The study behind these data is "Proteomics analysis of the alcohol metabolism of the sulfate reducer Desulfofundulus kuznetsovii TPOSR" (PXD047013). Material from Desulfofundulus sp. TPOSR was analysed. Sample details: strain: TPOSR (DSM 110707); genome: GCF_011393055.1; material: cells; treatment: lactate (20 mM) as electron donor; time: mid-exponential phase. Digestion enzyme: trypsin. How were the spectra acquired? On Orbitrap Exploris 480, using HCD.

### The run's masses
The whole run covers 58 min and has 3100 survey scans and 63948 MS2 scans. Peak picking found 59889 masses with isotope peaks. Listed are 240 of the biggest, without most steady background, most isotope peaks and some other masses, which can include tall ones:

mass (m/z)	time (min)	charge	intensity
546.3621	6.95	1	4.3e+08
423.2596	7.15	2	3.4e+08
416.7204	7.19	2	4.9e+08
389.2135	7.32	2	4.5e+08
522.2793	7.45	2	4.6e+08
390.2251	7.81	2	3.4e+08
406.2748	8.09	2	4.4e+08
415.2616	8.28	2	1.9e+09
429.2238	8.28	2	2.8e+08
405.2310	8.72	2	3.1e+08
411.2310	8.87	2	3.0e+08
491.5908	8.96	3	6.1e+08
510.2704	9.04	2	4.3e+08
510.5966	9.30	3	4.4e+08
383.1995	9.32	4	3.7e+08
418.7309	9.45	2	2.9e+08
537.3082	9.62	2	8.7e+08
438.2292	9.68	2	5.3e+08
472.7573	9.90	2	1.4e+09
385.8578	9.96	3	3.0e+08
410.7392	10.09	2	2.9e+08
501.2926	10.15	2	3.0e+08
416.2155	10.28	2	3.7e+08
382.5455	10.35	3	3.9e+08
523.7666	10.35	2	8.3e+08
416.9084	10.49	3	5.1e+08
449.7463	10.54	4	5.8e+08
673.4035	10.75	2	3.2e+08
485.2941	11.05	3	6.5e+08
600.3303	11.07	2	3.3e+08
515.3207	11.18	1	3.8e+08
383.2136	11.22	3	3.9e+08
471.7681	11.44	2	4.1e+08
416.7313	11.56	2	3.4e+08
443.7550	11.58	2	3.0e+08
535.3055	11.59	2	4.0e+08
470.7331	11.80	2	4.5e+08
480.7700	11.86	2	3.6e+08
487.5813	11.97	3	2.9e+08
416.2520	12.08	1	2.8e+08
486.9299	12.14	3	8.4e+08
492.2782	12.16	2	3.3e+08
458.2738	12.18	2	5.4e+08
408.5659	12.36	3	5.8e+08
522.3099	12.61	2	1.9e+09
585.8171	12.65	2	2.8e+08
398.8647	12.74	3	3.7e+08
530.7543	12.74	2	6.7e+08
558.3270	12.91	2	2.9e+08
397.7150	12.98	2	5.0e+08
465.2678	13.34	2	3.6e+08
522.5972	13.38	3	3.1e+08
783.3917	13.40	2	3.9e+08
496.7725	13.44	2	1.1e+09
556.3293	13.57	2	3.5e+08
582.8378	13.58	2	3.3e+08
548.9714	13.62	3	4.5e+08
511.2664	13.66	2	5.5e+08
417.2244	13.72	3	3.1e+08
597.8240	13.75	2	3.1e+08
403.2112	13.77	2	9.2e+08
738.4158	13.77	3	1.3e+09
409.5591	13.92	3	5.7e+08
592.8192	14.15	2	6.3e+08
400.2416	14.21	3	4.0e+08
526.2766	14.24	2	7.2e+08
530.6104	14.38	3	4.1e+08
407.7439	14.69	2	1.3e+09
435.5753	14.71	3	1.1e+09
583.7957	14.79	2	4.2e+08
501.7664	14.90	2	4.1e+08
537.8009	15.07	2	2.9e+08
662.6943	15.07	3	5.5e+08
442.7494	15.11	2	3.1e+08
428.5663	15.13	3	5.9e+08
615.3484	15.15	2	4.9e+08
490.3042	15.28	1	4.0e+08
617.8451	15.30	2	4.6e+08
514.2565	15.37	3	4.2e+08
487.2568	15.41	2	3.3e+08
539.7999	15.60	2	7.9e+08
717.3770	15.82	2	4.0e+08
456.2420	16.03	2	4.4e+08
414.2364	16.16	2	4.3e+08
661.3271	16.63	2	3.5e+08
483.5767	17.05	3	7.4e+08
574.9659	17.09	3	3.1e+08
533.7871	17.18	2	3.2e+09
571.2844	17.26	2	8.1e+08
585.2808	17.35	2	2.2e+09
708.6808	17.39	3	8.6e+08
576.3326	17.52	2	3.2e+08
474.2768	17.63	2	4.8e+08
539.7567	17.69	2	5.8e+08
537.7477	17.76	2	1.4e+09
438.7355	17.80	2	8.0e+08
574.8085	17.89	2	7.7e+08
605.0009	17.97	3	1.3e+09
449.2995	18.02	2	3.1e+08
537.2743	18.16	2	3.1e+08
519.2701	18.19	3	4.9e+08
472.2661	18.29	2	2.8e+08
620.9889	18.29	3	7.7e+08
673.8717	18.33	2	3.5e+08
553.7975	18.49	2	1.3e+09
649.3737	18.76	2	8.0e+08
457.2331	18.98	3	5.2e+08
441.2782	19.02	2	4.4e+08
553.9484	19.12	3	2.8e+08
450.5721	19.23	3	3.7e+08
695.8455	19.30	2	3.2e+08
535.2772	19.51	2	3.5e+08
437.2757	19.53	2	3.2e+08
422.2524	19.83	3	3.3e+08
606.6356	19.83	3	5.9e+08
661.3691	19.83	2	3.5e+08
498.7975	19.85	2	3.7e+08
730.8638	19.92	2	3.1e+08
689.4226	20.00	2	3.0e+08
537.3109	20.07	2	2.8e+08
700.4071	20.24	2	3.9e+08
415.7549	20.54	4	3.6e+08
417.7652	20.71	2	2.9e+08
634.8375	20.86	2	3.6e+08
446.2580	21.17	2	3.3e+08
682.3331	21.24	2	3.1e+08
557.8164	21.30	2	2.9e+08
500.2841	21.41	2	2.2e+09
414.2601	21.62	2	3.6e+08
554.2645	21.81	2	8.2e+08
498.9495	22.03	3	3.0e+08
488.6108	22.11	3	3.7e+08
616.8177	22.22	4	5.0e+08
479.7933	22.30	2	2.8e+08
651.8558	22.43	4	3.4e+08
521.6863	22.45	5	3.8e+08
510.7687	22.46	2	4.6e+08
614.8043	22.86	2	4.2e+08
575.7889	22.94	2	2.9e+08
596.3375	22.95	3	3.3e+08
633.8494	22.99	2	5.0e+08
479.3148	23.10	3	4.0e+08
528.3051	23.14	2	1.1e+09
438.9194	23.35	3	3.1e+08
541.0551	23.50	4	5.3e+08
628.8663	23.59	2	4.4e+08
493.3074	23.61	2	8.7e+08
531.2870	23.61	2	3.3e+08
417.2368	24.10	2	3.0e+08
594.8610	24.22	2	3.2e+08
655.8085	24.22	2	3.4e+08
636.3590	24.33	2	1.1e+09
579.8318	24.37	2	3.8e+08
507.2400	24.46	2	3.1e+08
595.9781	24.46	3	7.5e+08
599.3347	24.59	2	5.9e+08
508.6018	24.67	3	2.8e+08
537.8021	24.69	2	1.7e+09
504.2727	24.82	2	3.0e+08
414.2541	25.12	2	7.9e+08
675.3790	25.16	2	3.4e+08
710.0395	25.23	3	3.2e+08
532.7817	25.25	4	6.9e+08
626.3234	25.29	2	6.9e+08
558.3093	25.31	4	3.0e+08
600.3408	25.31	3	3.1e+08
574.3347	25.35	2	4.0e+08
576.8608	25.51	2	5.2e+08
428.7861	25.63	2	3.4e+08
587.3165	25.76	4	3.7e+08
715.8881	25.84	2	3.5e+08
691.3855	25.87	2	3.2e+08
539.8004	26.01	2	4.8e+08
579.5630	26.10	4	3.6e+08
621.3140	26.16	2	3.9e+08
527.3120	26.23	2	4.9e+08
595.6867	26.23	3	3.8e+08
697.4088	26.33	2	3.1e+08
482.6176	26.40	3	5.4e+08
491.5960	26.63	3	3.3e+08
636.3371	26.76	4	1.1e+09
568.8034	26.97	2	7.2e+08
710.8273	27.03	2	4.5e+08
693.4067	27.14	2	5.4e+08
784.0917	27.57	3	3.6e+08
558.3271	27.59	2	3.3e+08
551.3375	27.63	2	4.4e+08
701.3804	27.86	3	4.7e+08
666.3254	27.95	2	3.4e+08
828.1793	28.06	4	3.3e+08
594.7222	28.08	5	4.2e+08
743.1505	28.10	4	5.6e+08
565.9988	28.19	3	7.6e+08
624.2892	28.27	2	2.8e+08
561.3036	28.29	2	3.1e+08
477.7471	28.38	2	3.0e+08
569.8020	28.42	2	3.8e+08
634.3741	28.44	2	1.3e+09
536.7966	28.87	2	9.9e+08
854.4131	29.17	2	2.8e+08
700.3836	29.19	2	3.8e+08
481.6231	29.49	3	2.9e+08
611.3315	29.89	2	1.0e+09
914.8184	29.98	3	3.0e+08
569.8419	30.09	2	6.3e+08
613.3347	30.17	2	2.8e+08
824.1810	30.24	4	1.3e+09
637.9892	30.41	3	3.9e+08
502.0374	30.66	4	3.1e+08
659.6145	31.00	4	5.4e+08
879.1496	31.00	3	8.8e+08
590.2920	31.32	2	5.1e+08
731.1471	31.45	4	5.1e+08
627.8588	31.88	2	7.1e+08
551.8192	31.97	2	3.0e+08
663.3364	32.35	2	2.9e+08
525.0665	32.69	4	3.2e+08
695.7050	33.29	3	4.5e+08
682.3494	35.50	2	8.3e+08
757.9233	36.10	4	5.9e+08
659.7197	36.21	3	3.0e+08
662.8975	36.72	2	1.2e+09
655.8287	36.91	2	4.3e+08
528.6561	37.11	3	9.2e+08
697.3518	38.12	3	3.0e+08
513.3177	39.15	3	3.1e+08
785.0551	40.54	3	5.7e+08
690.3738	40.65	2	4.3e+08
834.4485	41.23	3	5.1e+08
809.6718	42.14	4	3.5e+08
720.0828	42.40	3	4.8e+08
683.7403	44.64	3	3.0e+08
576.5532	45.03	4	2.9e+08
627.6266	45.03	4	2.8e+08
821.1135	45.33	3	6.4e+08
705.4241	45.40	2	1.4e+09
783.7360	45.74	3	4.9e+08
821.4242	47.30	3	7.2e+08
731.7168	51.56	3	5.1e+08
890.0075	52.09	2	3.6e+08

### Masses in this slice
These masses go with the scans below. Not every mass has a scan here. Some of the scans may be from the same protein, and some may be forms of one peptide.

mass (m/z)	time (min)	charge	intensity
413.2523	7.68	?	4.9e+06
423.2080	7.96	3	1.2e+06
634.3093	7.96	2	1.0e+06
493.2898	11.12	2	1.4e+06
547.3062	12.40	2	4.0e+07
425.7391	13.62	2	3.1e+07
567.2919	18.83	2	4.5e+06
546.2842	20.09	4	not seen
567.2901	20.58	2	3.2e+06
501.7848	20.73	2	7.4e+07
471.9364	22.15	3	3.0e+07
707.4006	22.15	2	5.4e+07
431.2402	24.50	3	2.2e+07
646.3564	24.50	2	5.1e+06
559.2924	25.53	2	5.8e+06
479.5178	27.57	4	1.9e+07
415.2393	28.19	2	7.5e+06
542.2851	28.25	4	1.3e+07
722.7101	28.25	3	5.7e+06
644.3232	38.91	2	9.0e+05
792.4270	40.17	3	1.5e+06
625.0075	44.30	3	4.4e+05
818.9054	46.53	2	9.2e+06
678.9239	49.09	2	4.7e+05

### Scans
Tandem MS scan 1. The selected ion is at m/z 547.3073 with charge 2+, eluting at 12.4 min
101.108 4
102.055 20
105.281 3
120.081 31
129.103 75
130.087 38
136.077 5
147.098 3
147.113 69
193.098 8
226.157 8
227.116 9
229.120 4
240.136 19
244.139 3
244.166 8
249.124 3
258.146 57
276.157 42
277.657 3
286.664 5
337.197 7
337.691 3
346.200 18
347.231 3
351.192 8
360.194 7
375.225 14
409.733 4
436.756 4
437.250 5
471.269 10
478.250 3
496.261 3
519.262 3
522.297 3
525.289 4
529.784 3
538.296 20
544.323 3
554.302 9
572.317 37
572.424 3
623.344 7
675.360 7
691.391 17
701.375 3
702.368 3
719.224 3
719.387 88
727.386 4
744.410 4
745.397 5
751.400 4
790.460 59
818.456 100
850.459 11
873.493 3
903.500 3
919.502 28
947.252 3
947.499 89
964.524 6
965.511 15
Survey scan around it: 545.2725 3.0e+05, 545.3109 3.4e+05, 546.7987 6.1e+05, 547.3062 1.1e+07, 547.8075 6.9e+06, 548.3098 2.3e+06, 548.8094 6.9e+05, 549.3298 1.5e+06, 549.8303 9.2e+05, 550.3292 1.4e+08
Fragment annotation:
ion	m/z
Imm-K	101.108
Imm-E	102.055
Imm-F	120.081
y1-H2O+	129.103
y1-NH3+	130.087
y1+	147.113
b2-NH3+	227.116
internal-VE	229.120
b2+	244.139
internal-TF	249.124
y2-H2O+	258.146
y2+	276.157
b5-H2O++	277.657
b5++	286.664
b6-H2O++	351.192
b6++	360.194
y3+	375.225
b7++	409.733
b4+	471.269
y4+	522.297
parent-H2O++	538.296
a5+	544.323
b5-H2O+	554.302
b5+	572.317
y5+	623.344
a6+	691.391
b6-H2O+	701.375
b6-NH3+	702.368
b6+	719.387
y6+	751.400
a7+	790.460
b7+	818.456
a8+	919.502
b8+	947.499
Candidate peptides: {"SRVQTFVEK": "very high, 99%"}
Source protein: Probable 6-oxopurine nucleoside phosphorylase (SAMN02745219_01221, A0A1M6EJX7, Desulfofundulus thermosubterraneus)

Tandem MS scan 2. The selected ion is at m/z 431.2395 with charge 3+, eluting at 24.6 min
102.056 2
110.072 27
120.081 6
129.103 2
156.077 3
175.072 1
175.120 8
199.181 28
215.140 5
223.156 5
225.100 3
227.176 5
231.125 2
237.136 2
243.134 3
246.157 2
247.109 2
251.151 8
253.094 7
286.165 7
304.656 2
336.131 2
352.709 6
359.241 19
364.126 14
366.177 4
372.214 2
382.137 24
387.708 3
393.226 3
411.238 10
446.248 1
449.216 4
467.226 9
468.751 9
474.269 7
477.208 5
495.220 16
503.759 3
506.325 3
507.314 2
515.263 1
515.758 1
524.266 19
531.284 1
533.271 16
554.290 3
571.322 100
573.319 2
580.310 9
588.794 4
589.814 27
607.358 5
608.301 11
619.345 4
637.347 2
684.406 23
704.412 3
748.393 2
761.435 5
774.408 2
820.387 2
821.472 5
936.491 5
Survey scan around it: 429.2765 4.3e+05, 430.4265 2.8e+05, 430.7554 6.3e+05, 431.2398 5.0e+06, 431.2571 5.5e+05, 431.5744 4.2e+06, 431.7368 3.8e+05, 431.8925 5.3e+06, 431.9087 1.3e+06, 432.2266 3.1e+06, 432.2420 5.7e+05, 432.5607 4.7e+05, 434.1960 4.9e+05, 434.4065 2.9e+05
Fragment annotation:
ion	m/z
Imm-E	102.056
Imm-H	110.072
y1+	175.120
a2+	199.181
internal-IE-CO	215.140
internal-HL-CO	223.156
internal-DH-CO	225.100
b2+	227.176
internal-IE	243.134
y2+	246.157
internal-HL	251.151
internal-DH	253.094
y5++	286.165
b5++	304.656
y3+	359.241
internal-EDH-H2O	364.126
internal-DHL	366.177
internal-EDH	382.137
y7++	411.238
y8++	468.751
y4+	474.269
internal-IEDH	495.220
y9-H2O++	524.266
y9++	533.271
y5-NH3+	554.290
y5+	571.322
a5+	580.310
y10++	589.814
b5+	608.301
y6+	684.406
y7+	821.472
y8+	936.491
Candidate peptides: {"IIEDHLPDLAR": "very high, 99%"}
Source protein: Precorrin-8X methylmutase /cobalt-precorrin 8 methylmutase (SAMN02745219_00947, A0A1M6DKG9, Desulfofundulus thermosubterraneus)

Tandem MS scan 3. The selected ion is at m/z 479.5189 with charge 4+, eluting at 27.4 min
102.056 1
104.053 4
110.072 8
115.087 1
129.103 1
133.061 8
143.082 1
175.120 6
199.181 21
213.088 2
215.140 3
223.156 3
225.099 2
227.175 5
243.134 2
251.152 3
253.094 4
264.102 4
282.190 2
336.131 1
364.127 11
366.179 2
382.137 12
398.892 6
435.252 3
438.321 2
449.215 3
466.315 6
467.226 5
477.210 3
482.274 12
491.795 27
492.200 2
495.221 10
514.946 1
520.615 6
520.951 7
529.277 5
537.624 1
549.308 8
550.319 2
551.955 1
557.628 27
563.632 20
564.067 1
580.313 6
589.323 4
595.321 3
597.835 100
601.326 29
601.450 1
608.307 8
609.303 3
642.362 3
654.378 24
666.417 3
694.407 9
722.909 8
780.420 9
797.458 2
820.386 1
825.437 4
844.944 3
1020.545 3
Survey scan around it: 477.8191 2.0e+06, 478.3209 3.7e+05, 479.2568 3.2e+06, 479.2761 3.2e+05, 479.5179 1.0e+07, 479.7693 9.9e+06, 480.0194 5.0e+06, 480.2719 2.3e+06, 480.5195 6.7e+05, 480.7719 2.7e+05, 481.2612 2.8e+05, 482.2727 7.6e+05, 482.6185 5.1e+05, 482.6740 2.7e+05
Against scan 2, the neutral mass is about 623.35 Da heavier. The peaks in common include that scan's b2+, b5+ and y1+. Moved by the same mass, divided by the ion's charge: that scan's y5++ to 597.835 (y11++ here), y7++ to 722.909 (y13++ here), y8++ to 780.420 (y14++ here), y9++ to 844.944 (y15++ here).
Fragment annotation:
ion	m/z
Imm-E	102.056
Imm-H	110.072
y1+	175.120
a2+	199.181
internal-PD	213.088
internal-IE-CO	215.140
internal-HL-CO	223.156
internal-DH-CO	225.099
b2+	227.175
internal-IE	243.134
internal-HL	251.152
internal-DH	253.094
internal-EDH-H2O	364.127
internal-DHL	366.179
internal-EDH	382.137
y11+++	398.892
y8++	435.252
y13+++	482.274
y9++	491.795
internal-IEDH	495.221
y14+++	520.615
y14+++ isotope	520.951
y5+	529.277
y10++	549.308
y15+++	563.632
a5+	580.313
y11-NH3++	589.323
y11++	597.835
y16+++	601.326
b5+	608.307
y6+	642.362
y12++	654.378
y13++	722.909
y14++	780.420
y15++	844.944
Candidate peptides: {"IIEDHLPDLARLPAGER": "very high, 99%"}
Source protein: Precorrin-8X methylmutase /cobalt-precorrin 8 methylmutase (SAMN02745219_00947, A0A1M6DKG9, Desulfofundulus thermosubterraneus)

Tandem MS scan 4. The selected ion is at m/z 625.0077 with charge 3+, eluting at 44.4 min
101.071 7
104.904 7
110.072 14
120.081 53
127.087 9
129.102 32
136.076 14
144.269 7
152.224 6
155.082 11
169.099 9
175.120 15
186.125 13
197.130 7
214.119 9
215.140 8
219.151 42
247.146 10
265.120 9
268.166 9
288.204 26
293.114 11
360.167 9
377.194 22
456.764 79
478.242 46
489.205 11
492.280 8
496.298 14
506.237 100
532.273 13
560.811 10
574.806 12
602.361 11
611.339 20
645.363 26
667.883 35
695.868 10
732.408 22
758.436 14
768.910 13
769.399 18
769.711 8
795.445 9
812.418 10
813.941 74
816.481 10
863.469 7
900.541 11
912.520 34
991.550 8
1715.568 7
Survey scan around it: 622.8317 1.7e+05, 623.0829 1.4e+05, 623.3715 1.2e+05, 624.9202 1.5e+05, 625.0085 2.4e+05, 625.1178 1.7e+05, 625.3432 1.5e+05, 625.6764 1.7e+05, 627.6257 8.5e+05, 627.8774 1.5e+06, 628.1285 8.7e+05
Fragment annotation:
ion	m/z
Imm-F	120.081
Imm-Y	136.076
y1+	175.120
a2+	219.151
b2+	247.146
y8++	496.298
y9++	560.811
y10++	611.339
y11++	667.883
y12++	732.408
y13++	813.941
y14++	863.469
Candidate peptides: {"FVYEITEPVLGFFRR": "very high, 99%"}
Source protein: YggT family protein (SAMN02745219_00668, A0A1M6CGS3, Desulfofundulus thermosubterraneus)

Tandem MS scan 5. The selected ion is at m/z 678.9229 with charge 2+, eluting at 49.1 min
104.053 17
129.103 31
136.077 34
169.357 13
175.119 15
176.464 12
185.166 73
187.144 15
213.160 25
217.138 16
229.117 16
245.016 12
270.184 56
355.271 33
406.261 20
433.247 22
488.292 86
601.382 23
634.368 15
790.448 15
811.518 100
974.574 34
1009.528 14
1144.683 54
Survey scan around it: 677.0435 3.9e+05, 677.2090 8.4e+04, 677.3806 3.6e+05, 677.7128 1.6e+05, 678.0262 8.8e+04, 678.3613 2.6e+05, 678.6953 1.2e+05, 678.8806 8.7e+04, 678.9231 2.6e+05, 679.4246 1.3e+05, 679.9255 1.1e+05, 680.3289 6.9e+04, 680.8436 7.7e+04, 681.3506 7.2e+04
Fragment annotation:
ion	m/z
Imm-M	104.053
y1-H2O+	129.103
Imm-Y	136.077
a2+	185.166
b2+	213.160
b3+	270.184
y7++	406.261
internal-VGLY	433.247
y4+	488.292
y5+	601.382
y7+	811.518
y8+	974.574
y10+	1144.683
Candidate peptides: {"LVGLYPLLPLMK": "very high, 99%"}
Source protein: DUF4351 domain-containing protein (GFC01_13560, A0A6N7IT59, Desulfofundulus thermobenzoicus)

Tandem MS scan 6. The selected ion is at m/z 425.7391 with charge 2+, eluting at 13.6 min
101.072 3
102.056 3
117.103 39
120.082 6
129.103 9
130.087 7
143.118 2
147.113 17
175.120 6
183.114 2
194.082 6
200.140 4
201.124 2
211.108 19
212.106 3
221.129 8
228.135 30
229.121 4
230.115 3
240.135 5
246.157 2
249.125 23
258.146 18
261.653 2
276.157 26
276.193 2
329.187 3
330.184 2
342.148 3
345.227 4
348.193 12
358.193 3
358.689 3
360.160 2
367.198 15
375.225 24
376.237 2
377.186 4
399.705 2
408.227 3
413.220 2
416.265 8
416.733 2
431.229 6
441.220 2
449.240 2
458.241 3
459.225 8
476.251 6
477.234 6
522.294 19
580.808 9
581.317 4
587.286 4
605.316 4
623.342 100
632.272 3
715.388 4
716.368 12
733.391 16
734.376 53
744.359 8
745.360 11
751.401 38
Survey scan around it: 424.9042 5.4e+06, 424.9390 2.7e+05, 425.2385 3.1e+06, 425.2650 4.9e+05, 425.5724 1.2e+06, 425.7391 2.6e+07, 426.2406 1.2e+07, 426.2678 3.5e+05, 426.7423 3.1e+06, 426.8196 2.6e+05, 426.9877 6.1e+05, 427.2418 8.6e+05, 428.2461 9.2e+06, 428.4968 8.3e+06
Relative to scan 1, the neutral mass is about 243.14 Da lighter. The peaks in common include that scan's y1+, y2+, y3+, y4+, y5+ and y6+. Shifted by that mass: that scan's b4+ to 228.135 (b2+ here), b5+ to 329.187 (b3+ here), b6+ to 476.251 (b4+ here).
Fragment annotation:
ion	m/z
Imm-Q	101.072
Imm-E	102.056
Imm-F	120.082
y1-H2O+	129.103
y1-NH3+	130.087
y1+	147.113
a2+	200.140
internal-VE-CO	201.124
b2-NH3+	211.108
internal-QT-H2O	212.106
internal-TF-CO	221.129
b2+	228.135
internal-VE	229.121
internal-QT	230.115
internal-TF	249.125
y2-H2O+	258.146
y4++	261.653
y2+	276.157
b3+	329.187
internal-TFV-H2O	330.184
internal-TFV	348.193
y6-H2O++	367.198
y3+	375.225
internal-QTF	377.186
parent-H2O++	416.733
b4-H2O+	458.241
b4-NH3+	459.225
b4+	476.251
internal-TFVE	477.234
y4+	522.294
y5+	623.342
y6-H2O+	733.391
y6-NH3+	734.376
y6+	751.401
Candidate peptides: {"VQTFVEK": "very high, 99%"}
Source protein: Probable 6-oxopurine nucleoside phosphorylase (SAMN02745219_01221, A0A1M6EJX7, Desulfofundulus thermosubterraneus)

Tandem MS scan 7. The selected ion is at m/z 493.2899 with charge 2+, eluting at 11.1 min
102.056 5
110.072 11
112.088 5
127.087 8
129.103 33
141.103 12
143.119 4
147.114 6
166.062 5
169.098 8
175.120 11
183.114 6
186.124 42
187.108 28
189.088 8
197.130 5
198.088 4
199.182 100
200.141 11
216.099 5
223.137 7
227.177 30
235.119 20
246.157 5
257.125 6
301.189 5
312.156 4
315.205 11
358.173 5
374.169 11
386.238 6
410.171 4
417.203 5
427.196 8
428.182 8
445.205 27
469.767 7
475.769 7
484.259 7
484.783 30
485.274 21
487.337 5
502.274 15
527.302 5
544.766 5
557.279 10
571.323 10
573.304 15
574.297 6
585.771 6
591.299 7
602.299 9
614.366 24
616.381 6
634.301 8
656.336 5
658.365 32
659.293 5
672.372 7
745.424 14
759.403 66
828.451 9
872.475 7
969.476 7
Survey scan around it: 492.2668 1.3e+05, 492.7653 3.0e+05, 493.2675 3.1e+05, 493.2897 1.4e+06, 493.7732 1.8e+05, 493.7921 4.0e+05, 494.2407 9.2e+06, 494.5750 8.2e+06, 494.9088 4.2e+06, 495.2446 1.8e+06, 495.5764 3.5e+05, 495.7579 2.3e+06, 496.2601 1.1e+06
Fragment annotation:
ion	m/z
y2-H2O+	169.098
y2+	187.108
a2+	199.182
b2+	227.177
internal-GQA	257.125
y3+	315.205
internal-TGQA	358.173
internal-STGQ	374.169
y4+	386.238
y6+	571.323
y7+	672.372
y8+	759.403
Candidate peptides: {"LISTGQAKPA": "very high, 99%"}
Source protein: Precorrin-8X methylmutase /cobalt-precorrin 8 methylmutase (SAMN02745219_00947, A0A1M6DKG9, Desulfofundulus thermosubterraneus)

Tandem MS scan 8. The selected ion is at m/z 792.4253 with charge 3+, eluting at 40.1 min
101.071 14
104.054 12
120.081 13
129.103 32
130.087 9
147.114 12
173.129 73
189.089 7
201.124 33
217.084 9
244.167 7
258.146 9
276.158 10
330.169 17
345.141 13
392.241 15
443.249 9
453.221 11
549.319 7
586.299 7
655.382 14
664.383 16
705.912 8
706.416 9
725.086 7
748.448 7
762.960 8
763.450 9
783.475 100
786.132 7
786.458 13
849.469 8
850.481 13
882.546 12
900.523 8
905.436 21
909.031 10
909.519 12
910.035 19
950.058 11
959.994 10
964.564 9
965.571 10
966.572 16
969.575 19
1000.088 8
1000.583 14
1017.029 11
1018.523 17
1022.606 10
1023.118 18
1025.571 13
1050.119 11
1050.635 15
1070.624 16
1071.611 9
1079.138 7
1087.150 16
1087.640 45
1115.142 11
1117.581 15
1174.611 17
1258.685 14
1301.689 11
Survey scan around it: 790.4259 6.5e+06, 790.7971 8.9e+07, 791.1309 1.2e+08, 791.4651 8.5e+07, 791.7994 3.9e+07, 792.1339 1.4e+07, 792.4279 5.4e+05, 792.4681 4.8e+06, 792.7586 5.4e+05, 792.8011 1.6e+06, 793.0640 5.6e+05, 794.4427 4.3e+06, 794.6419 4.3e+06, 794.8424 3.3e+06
Fragment annotation:
ion	m/z
Imm-Q	101.071
Imm-M	104.054
Imm-F	120.081
b5-NH3++	330.169
y7++	392.241
b8++	453.221
y7+	783.475
y8+	882.546
b8+	905.436
y9+	969.575
b9+	1018.523
y10+	1070.624
b10+	1117.581
b11+	1174.611
y12+	1258.685
Candidate peptides: {"MFRQLGGDLVGMTSVPEVVLAR": "high, 90%"}
Source protein: Probable 6-oxopurine nucleoside phosphorylase (SAMN02745219_01221, A0A1M6EJX7, Desulfofundulus thermosubterraneus)

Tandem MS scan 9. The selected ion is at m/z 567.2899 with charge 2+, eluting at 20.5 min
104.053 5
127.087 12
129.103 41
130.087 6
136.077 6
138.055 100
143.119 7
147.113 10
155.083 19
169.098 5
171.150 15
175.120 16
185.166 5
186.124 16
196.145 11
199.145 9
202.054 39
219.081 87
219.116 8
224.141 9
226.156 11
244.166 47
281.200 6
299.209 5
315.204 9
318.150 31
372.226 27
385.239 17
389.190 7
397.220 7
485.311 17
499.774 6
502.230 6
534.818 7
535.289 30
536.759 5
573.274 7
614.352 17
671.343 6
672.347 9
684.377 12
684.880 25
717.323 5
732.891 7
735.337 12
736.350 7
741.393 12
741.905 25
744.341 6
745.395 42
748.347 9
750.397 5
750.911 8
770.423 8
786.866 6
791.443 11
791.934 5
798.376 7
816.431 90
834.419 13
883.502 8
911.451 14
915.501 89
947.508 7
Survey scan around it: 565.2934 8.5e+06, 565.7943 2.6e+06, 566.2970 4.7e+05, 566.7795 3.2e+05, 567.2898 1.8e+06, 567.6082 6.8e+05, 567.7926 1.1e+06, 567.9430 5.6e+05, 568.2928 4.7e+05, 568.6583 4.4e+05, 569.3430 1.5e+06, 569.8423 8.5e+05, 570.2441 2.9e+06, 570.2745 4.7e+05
Fragment annotation:
ion	m/z
Imm-M	104.053
y1-H2O+	129.103
y1-NH3+	130.087
y1+	147.113
b2-CH4SO+	155.083
internal-AP	169.098
b2+	219.081
y2-H2O+	226.156
y2+	244.166
y3+	315.204
b3+	318.150
y4+	372.226
b4+	389.190
y5+	485.311
parent-CH4SO++	535.289
y6+	614.352
b7-H2O+	744.341
y7+	745.395
y8+	816.431
y9+	915.501
Candidate peptides: {"AM(ox)VAMELGAPK": "very high, 99%"}
Source protein: Precorrin-8X methylmutase /cobalt-precorrin 8 methylmutase (SAMN02745219_00947, A0A1M6DKG9, Desulfofundulus thermosubterraneus)

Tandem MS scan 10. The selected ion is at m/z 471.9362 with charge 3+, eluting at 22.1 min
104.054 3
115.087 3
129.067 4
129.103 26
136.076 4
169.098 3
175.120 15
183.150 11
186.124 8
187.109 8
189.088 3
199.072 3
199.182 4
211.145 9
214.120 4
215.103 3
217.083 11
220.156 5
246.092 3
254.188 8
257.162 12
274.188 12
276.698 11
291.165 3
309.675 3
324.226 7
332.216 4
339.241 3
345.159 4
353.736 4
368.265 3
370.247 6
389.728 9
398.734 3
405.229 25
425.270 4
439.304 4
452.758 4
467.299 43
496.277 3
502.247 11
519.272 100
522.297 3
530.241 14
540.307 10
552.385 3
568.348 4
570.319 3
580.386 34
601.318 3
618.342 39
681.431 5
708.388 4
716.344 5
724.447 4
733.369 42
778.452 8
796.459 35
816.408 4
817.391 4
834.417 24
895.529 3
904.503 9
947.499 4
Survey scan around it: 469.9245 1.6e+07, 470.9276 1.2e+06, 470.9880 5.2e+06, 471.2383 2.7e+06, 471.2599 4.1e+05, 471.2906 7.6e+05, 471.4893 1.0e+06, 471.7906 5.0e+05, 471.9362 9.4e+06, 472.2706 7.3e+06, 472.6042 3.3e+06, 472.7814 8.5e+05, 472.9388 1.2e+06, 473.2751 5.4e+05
Fragment annotation:
ion	m/z
Imm-M	104.054
b2+	129.067
b4-NH3++	169.098
y1+	175.120
internal-PI-CO	183.150
internal-GK	186.124
internal-DV-CO	187.109
internal-TD-CO	189.088
internal-TD-H2O	199.072
internal-PI	211.145
internal-VN	214.120
internal-DV	215.103
internal-TD	217.083
internal-NM	246.092
b3+	257.162
y2+	274.188
y5++	309.675
b7-H2O++	332.216
internal-KPI	339.241
internal-VNM	345.159
b8-H2O++	389.728
b8++	398.734
y3+	405.229
a5+	439.304
b5+	467.299
y4-NH3+	502.247
y4+	519.272
internal-PILTD	540.307
a6+	552.385
y10-H2O++	570.319
b6+	580.386
y5-NH3+	601.318
y5+	618.342
b7+	681.431
y6-NH3+	716.344
y6+	733.369
b8-H2O+	778.452
b8+	796.459
y7-H2O+	816.408
y7-NH3+	817.391
y7+	834.417
b9+	895.529
y8+	947.499
Candidate peptides: {"AGKPILTDVNMVR": "very high, 99%"}
Source protein: Precorrin-8X methylmutase /cobalt-precorrin 8 methylmutase (SAMN02745219_00947, A0A1M6DKG9, Desulfofundulus thermosubterraneus)

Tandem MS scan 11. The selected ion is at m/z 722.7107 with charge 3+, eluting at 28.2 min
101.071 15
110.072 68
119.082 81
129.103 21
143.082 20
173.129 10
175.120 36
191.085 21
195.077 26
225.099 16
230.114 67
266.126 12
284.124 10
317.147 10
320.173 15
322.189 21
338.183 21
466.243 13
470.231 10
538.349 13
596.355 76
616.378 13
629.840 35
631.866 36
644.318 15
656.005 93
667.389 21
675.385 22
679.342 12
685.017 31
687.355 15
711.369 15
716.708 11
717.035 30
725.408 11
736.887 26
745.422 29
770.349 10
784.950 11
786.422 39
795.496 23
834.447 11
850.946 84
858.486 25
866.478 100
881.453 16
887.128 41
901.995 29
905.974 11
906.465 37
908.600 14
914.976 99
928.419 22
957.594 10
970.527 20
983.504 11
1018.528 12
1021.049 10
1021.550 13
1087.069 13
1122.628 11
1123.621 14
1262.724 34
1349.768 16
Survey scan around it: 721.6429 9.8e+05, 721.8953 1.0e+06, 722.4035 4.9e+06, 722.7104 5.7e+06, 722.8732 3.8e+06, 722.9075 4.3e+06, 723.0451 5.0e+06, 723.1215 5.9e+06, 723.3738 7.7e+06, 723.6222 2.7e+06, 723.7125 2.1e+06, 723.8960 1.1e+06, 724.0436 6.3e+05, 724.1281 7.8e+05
Fragment annotation:
ion	m/z
Imm-Q	101.071
Imm-H	110.072
a2+	173.129
y1+	175.120
b3-H2O+	320.173
b3+	338.183
b4+	466.243
y11++	629.840
y17+++	656.005
y18+++	685.017
y12++	687.355
parent-H2O+++	716.708
parent-NH3+++	717.035
y13++	736.887
y14++	786.422
y15++	850.946
y16-H2O++	905.974
y16-NH3++	906.465
y16++	914.976
y17++	983.504
Candidate peptides: {"LSHQEVVDVMAENVGNLRR": "high, 90%"}
Source protein: Probable 6-oxopurine nucleoside phosphorylase (SAMN02745219_01221, A0A1M6EJX7, Desulfofundulus thermosubterraneus)

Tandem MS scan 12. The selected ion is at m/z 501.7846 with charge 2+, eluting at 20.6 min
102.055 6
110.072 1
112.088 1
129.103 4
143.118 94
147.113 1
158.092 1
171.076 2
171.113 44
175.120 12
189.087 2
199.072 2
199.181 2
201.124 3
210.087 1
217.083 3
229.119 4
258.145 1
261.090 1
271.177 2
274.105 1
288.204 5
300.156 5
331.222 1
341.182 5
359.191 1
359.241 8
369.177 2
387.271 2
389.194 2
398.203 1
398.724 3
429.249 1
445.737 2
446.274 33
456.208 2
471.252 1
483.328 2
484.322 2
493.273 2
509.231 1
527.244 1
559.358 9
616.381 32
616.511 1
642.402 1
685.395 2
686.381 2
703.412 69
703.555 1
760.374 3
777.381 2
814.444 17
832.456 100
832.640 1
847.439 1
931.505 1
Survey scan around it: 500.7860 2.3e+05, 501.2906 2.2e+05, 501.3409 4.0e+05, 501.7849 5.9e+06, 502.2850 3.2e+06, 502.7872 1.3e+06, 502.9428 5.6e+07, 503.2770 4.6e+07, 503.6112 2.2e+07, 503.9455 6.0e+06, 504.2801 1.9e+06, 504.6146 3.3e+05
Fragment annotation:
ion	m/z
Imm-E	102.055
Imm-R-NH3	112.088
a2+	143.118
y1-NH3+	158.092
b2+	171.113
y1+	175.120
internal-ES-CO	189.087
internal-ES-H2O	199.072
internal-LS	201.124
internal-ES	217.083
internal-VE	229.119
internal-SGL	258.145
y2-NH3+	271.177
internal-ESG	274.105
y2+	288.204
b3+	300.156
y3+	359.241
b4-H2O+	369.177
y4-NH3+	429.249
y4+	446.274
parent-NH3++	493.273
y5+	559.358
y6+	616.381
y7-H2O+	685.395
y7-NH3+	686.381
y7+	703.412
y8-H2O+	814.444
y8+	832.456
Candidate peptides: {"AVESGLSALR": "very high, 99%"}
Source protein: Precorrin-8X methylmutase /cobalt-precorrin 8 methylmutase (SAMN02745219_00947, A0A1M6DKG9, Desulfofundulus thermosubterraneus)

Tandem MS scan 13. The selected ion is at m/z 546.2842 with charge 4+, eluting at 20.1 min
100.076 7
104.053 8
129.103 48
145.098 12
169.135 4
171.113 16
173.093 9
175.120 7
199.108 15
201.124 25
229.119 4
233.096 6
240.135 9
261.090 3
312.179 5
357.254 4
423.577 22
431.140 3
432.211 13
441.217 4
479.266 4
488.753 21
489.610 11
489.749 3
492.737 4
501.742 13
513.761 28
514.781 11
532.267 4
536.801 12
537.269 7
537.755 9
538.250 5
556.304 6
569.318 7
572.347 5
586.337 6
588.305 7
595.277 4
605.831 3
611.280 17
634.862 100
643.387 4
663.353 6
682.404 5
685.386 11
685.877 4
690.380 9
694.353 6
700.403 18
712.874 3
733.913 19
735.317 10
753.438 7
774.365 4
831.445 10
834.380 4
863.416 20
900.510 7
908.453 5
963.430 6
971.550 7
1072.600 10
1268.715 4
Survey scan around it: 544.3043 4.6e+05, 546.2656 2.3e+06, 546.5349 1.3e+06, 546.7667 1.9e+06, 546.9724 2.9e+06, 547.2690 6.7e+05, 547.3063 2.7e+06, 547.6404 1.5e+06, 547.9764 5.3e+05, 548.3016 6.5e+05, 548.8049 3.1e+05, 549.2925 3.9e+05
Fragment annotation:
ion	m/z
Imm-M	104.053
y1+	175.120
b2+	201.124
y8++	479.266
y9++	514.781
y10-CH4SO++	556.304
y10++	588.305
b5+	595.277
b6+	694.353
b8+	908.453
Candidate peptides: {"LSHQEVVDVM(ox)AENVGNLRR": "high, 90%"}
Source protein: Probable 6-oxopurine nucleoside phosphorylase (SAMN02745219_01221, A0A1M6EJX7, Desulfofundulus thermosubterraneus)
Looks chimeric with: ATPTPVTAFAIKEHR, 3+, precursor 546.97. Ions: b2+ 173.093, y2+ 312.179, y4+ 569.318, y5+ 682.404, y6+ 753.438, y7+ 900.510, y8+ 971.550, y9+ 1072.600, y11+ 1268.715

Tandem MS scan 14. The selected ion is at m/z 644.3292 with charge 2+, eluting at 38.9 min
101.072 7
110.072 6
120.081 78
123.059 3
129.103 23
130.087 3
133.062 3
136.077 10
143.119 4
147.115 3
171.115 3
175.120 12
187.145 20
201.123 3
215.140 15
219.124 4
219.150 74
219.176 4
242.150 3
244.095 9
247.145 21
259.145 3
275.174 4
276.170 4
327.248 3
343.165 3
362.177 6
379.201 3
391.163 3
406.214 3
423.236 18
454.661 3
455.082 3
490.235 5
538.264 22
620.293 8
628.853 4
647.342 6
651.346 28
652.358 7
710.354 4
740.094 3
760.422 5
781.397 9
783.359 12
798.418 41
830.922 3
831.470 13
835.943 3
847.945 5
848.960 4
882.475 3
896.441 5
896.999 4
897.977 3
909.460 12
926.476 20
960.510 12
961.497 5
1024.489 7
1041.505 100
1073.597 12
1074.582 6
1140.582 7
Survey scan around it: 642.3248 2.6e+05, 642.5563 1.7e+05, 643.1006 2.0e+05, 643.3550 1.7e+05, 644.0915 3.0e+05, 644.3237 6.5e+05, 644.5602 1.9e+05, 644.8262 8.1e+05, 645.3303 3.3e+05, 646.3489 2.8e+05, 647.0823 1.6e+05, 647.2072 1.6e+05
Fragment annotation:
ion	m/z
Imm-Q	101.072
Imm-F	120.081
y1+	175.120
a2+	219.150
internal-DQ	244.095
b2+	247.145
y2-NH3+	259.145
y2+	276.170
internal-VDQ	343.165
b3+	362.177
internal-DQF	391.163
y3-NH3+	406.214
y3+	423.236
b4+	490.235
y4+	538.264
y5+	651.346
y6-NH3+	781.397
y6+	798.418
y7-NH3+	909.460
y7+	926.476
y8-NH3+	1024.489
y8+	1041.505
y9+	1140.582
Candidate peptides: {"FVDQFLDFTR": "high, 90%"}
Source protein: Probable 6-oxopurine nucleoside phosphorylase (SAMN02745219_01221, A0A1M6EJX7, Desulfofundulus thermosubterraneus)

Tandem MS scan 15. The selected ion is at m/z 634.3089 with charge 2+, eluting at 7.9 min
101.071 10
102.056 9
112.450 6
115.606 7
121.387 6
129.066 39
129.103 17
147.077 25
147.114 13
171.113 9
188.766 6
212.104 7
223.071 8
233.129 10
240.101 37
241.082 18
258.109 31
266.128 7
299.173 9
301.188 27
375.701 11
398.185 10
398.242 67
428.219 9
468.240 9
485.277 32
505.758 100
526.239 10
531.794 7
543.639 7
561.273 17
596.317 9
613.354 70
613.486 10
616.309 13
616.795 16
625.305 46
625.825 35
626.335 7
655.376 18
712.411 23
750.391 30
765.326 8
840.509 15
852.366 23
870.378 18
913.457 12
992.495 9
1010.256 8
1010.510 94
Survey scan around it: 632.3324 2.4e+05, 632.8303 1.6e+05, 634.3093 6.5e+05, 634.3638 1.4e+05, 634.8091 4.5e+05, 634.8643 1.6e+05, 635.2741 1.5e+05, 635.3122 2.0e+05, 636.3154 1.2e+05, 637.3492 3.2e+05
Fragment annotation:
ion	m/z
Imm-Q	101.071
a1+	102.056
y1-H2O+	129.103
y1+	147.114
b2-H2O+	240.101
b2-NH3+	241.082
b2+	258.109
internal-HQ	266.128
y3+	301.188
y7++	375.701
internal-PYH	398.185
y4+	398.242
y5+	485.277
y9++	505.758
internal-QPYH	526.239
y10-NH3++	561.273
parent-H2O++	625.305
y7+	750.391
b7-H2O+	852.366
b7+	870.378
y8+	913.457
y9-H2O+	992.495
y9+	1010.510
Candidate peptides: {"EQPYHQSPPGK": "very high, 99%"}
Source protein: Cell division protein FtsL (ftsL, A0A1M6CBY9, Desulfofundulus thermosubterraneus)

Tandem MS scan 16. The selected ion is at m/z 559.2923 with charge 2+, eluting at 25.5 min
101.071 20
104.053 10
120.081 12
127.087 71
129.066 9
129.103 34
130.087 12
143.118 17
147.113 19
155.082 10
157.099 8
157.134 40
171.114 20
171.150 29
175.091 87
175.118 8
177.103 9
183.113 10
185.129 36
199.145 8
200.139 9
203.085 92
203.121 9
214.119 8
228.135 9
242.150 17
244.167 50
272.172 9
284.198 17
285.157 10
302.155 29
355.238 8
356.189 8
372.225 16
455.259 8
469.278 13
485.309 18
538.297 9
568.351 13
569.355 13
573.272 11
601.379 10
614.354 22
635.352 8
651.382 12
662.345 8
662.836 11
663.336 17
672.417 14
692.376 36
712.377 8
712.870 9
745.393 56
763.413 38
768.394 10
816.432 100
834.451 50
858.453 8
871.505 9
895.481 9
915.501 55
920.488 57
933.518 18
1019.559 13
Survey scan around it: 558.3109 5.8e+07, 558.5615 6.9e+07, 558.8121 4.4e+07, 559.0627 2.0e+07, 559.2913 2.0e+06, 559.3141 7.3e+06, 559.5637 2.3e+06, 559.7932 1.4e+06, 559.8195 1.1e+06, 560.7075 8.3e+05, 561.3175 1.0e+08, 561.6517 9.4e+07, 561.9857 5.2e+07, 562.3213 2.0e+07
Against scan 9, the neutral mass is about 16.00 Da lighter. Recurring here: that scan's y1+, y2+, y4+, y5+, y6+, y7+, y8+ and y9+. Shifted by that mass: that scan's b2+ to 203.085, b3+ to 302.155.
Fragment annotation:
ion	m/z
Imm-M	104.053
y1-H2O+	129.103
y1-NH3+	130.087
y1+	147.113
a2+	175.091
b2+	203.085
internal-LGA	242.150
y2+	244.167
b3+	302.155
y4+	372.225
y5+	485.309
y6+	614.354
y7+	745.393
y8+	816.432
y9+	915.501
Candidate peptides: {"AMVAMELGAPK": "very high, 99%"}
Source protein: Precorrin-8X methylmutase /cobalt-precorrin 8 methylmutase (SAMN02745219_00947, A0A1M6DKG9, Desulfofundulus thermosubterraneus)

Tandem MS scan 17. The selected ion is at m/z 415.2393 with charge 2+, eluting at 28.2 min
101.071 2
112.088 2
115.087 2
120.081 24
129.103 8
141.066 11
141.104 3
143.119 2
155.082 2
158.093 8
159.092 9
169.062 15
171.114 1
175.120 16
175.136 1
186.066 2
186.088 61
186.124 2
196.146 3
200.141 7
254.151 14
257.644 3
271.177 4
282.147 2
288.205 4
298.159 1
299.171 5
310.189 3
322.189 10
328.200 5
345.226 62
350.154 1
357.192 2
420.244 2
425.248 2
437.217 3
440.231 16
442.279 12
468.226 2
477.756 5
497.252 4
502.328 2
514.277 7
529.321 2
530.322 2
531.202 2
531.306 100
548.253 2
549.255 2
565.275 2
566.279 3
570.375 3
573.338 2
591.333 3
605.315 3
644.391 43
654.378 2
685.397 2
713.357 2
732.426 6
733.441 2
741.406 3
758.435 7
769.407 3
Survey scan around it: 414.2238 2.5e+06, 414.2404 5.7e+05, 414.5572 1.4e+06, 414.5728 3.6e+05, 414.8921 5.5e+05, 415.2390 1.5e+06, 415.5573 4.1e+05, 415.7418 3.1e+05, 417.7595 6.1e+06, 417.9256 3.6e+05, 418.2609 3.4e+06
Fragment annotation:
ion	m/z
Imm-R-NH3	112.088
internal-GL-CO	143.119
a2+	158.093
Imm-W	159.092
b2-NH3+	169.062
internal-GL	171.114
y1+	175.120
b2+	186.088
y4-NH3++	257.644
a3+	271.177
b3-NH3+	282.147
y2+	288.205
b3+	299.171
y3-NH3+	328.200
y3+	345.226
internal-IWG	357.192
b4-NH3+	468.226
y4-NH3+	514.277
y4+	531.306
y5+	644.391
y6-NH3+	741.406
y6+	758.435
Candidate peptides: {"ANIWGLR": "very high, 99%"}
Source protein: Probable 6-oxopurine nucleoside phosphorylase (SAMN02745219_01221, A0A1M6EJX7, Desulfofundulus thermosubterraneus)

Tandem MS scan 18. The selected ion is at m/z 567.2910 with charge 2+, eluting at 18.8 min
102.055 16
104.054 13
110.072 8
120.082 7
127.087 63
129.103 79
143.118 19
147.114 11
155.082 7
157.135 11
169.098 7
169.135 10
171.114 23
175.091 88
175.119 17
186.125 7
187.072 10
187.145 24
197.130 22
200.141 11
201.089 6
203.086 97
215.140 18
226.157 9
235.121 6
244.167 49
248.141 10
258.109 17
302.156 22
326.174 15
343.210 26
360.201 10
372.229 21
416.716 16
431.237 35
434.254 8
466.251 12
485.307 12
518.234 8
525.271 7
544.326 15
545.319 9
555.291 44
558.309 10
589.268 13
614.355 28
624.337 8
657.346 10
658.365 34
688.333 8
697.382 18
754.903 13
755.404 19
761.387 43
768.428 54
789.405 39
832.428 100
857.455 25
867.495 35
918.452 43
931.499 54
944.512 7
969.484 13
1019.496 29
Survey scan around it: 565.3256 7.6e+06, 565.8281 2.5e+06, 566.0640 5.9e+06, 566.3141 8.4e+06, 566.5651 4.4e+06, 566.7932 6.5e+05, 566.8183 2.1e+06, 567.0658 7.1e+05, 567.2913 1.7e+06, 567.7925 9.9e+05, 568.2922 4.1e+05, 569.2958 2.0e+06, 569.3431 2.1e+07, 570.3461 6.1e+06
The same precursor as scan 9, but 2 min earlier. A modification may sit on another residue here, which would move the fragments between the two sites. Shared peaks include scan 9's y1+, y2+, y4+, y5+ and y6+.
Fragment annotation:
ion	m/z
Imm-E	102.055
Imm-M	104.054
y1-H2O+	129.103
y1+	147.114
a2+	175.091
b2+	203.086
y2-H2O+	226.157
y2+	244.167
b3+	302.156
y4+	372.229
y8++	416.716
y9-CH4SO++	434.254
y9++	466.251
y5+	485.307
y6+	614.355
y7+	761.387
y8-CH4SO+	768.428
y8+	832.428
y9-CH4SO+	867.495
y9+	931.499
Candidate peptides: {"AMVAM(ox)ELGAPK": "very high, 99%"}
Source protein: Precorrin-8X methylmutase /cobalt-precorrin 8 methylmutase (SAMN02745219_00947, A0A1M6DKG9, Desulfofundulus thermosubterraneus)

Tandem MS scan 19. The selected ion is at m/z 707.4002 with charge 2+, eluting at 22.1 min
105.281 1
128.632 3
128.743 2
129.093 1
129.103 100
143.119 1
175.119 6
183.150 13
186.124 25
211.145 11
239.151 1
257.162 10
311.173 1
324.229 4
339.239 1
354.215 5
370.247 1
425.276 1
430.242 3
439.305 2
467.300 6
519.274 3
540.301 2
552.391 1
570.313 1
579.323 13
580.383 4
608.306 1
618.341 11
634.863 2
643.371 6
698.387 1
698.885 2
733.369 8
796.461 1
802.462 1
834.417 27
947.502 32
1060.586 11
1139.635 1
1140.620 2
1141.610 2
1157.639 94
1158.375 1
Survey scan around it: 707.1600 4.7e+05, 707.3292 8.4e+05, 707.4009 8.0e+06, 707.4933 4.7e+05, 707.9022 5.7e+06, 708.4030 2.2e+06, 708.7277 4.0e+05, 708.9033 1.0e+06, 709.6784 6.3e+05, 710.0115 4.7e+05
Same neutral mass as scan 10, in a different charge state and at about the same time. Shared peaks include that scan's b6+, b8+, y1+, y4+, y5+, y6+, y7+ and y8+.
Fragment annotation:
ion	m/z
y1+	175.119
internal-PI-CO	183.150
internal-GK	186.124
internal-PI	211.145
b3-H2O+	239.151
b3+	257.162
internal-PIL	324.229
internal-KPI	339.239
b4+	354.215
internal-PILT	425.276
a5+	439.305
b5+	467.300
y4+	519.274
internal-PILTD	540.301
a6+	552.391
y10-H2O++	570.313
y10++	579.323
b6+	580.383
y5+	618.341
y11-NH3++	634.863
y11++	643.371
parent-NH3++	698.885
y6+	733.369
b8+	796.461
y7+	834.417
y8+	947.502
y9+	1060.586
y10-H2O+	1139.635
b11+	1140.620
y10+	1157.639
Candidate peptides: {"AGKPILTDVNMVR": "very high, 99%"}
Source protein: Precorrin-8X methylmutase /cobalt-precorrin 8 methylmutase (SAMN02745219_00947, A0A1M6DKG9, Desulfofundulus thermosubterraneus)

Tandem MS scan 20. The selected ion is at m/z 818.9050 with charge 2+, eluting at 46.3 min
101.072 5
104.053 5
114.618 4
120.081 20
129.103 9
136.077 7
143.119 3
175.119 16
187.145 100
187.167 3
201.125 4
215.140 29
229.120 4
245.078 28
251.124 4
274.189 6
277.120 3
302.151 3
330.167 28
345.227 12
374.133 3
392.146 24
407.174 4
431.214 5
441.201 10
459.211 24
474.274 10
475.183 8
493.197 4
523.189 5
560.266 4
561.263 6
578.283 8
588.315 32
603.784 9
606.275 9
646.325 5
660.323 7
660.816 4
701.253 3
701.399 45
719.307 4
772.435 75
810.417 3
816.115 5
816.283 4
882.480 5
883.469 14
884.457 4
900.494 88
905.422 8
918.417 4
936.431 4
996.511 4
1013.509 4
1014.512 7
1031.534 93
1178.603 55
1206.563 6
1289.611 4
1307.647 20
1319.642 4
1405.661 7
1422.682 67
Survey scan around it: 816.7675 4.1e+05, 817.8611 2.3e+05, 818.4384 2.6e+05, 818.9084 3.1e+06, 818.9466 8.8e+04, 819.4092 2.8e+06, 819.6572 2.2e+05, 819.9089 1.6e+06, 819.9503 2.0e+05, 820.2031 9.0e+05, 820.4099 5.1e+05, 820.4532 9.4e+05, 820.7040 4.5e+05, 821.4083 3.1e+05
Fragment annotation:
ion	m/z
Imm-Q	101.072
Imm-M	104.053
Imm-F	120.081
y1+	175.119
a2+	187.145
internal-ID-CO	201.125
b2+	215.140
internal-ID	229.120
internal-DE	245.078
y2+	274.189
internal-EF	277.120
b3+	330.167
y3+	345.227
internal-DEF	392.146
internal-FMQ	407.174
a4+	431.214
b4-H2O+	441.201
b4+	459.211
y4+	474.274
internal-DEFM	523.189
a5+	578.283
y5+	588.315
b5+	606.275
y6+	701.399
b6-H2O+	719.307
y7+	772.435
y8-H2O+	882.480
y8-NH3+	883.469
y8+	900.494
b8-H2O+	918.417
y9-NH3+	1014.512
y9+	1031.534
y10+	1178.603
y11+	1307.647
y12-NH3+	1405.661
y12+	1422.682
Candidate peptides: {"TIDEFMQALNEAVR": "very high, 99%"}
Source protein: Uncharacterized protein (SAMN02745219_03542, A0A1M6MW30, Desulfofundulus thermosubterraneus)

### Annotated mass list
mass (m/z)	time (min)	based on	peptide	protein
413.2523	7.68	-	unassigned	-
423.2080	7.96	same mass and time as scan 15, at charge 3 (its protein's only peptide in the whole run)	EQPYHQSPPGK	ftsL (rests on one peptide)
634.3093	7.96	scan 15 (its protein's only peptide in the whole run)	EQPYHQSPPGK	ftsL (rests on one peptide)
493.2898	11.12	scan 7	LISTGQAKPA	Precorrin-8X methylmutase /cobalt-precorrin 8 methylmutase (A0A1M6DKG9)
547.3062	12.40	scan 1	SRVQTFVEK	Probable 6-oxopurine nucleoside phosphorylase (A0A1M6EJX7)
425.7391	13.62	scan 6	VQTFVEK	Probable 6-oxopurine nucleoside phosphorylase (A0A1M6EJX7)
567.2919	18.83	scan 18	AMVAM(ox)ELGAPK	Precorrin-8X methylmutase /cobalt-precorrin 8 methylmutase (A0A1M6DKG9)
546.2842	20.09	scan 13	LSHQEVVDVM(ox)AENVGNLRR	Probable 6-oxopurine nucleoside phosphorylase (A0A1M6EJX7)
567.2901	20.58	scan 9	AM(ox)VAMELGAPK	Precorrin-8X methylmutase /cobalt-precorrin 8 methylmutase (A0A1M6DKG9)
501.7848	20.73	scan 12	AVESGLSALR	Precorrin-8X methylmutase /cobalt-precorrin 8 methylmutase (A0A1M6DKG9)
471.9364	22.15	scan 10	AGKPILTDVNMVR	Precorrin-8X methylmutase /cobalt-precorrin 8 methylmutase (A0A1M6DKG9)
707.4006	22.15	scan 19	AGKPILTDVNMVR	Precorrin-8X methylmutase /cobalt-precorrin 8 methylmutase (A0A1M6DKG9)
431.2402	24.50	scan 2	IIEDHLPDLAR	Precorrin-8X methylmutase /cobalt-precorrin 8 methylmutase (A0A1M6DKG9)
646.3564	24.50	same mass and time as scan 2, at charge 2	IIEDHLPDLAR	Precorrin-8X methylmutase /cobalt-precorrin 8 methylmutase (A0A1M6DKG9)
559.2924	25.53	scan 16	AMVAMELGAPK	Precorrin-8X methylmutase /cobalt-precorrin 8 methylmutase (A0A1M6DKG9)
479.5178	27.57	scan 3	IIEDHLPDLARLPAGER	Precorrin-8X methylmutase /cobalt-precorrin 8 methylmutase (A0A1M6DKG9)
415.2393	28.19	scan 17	ANIWGLR	Probable 6-oxopurine nucleoside phosphorylase (A0A1M6EJX7)
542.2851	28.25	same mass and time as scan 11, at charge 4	LSHQEVVDVMAENVGNLRR	Probable 6-oxopurine nucleoside phosphorylase (A0A1M6EJX7)
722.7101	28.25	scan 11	LSHQEVVDVMAENVGNLRR	Probable 6-oxopurine nucleoside phosphorylase (A0A1M6EJX7)
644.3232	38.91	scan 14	FVDQFLDFTR	Probable 6-oxopurine nucleoside phosphorylase (A0A1M6EJX7)
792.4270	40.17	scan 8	MFRQLGGDLVGMTSVPEVVLAR	Probable 6-oxopurine nucleoside phosphorylase (A0A1M6EJX7)
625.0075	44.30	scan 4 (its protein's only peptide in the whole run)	FVYEITEPVLGFFRR	YggT family protein (A0A1M6CGS3) (rests on one peptide)
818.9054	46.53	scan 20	TIDEFMQALNEAVR	Uncharacterized protein (A0A1M6MW30)
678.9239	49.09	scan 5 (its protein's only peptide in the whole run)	LVGLYPLLPLMK	DUF4351 domain-containing protein (A0A6N7IT59) (rests on one peptide)

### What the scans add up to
- Scans 1, 6, 8, 11, 13, 14 and 17: 6 peptides of Probable 6-oxopurine nucleoside phosphorylase (SAMN02745219_01221, A0A1M6EJX7, Desulfofundulus thermosubterraneus). These scans cover residues 66-72, 99-117, 169-190 and 214-232 of its 260 residues.
- Scans 2, 3, 7, 9, 10, 12, 16, 18 and 19: 6 peptides of Precorrin-8X methylmutase /cobalt-precorrin 8 methylmutase (SAMN02745219_00947, A0A1M6DKG9, Desulfofundulus thermosubterraneus). These scans cover residues 17-33, 58-80, 116-126 and 147-156 of its 206 residues.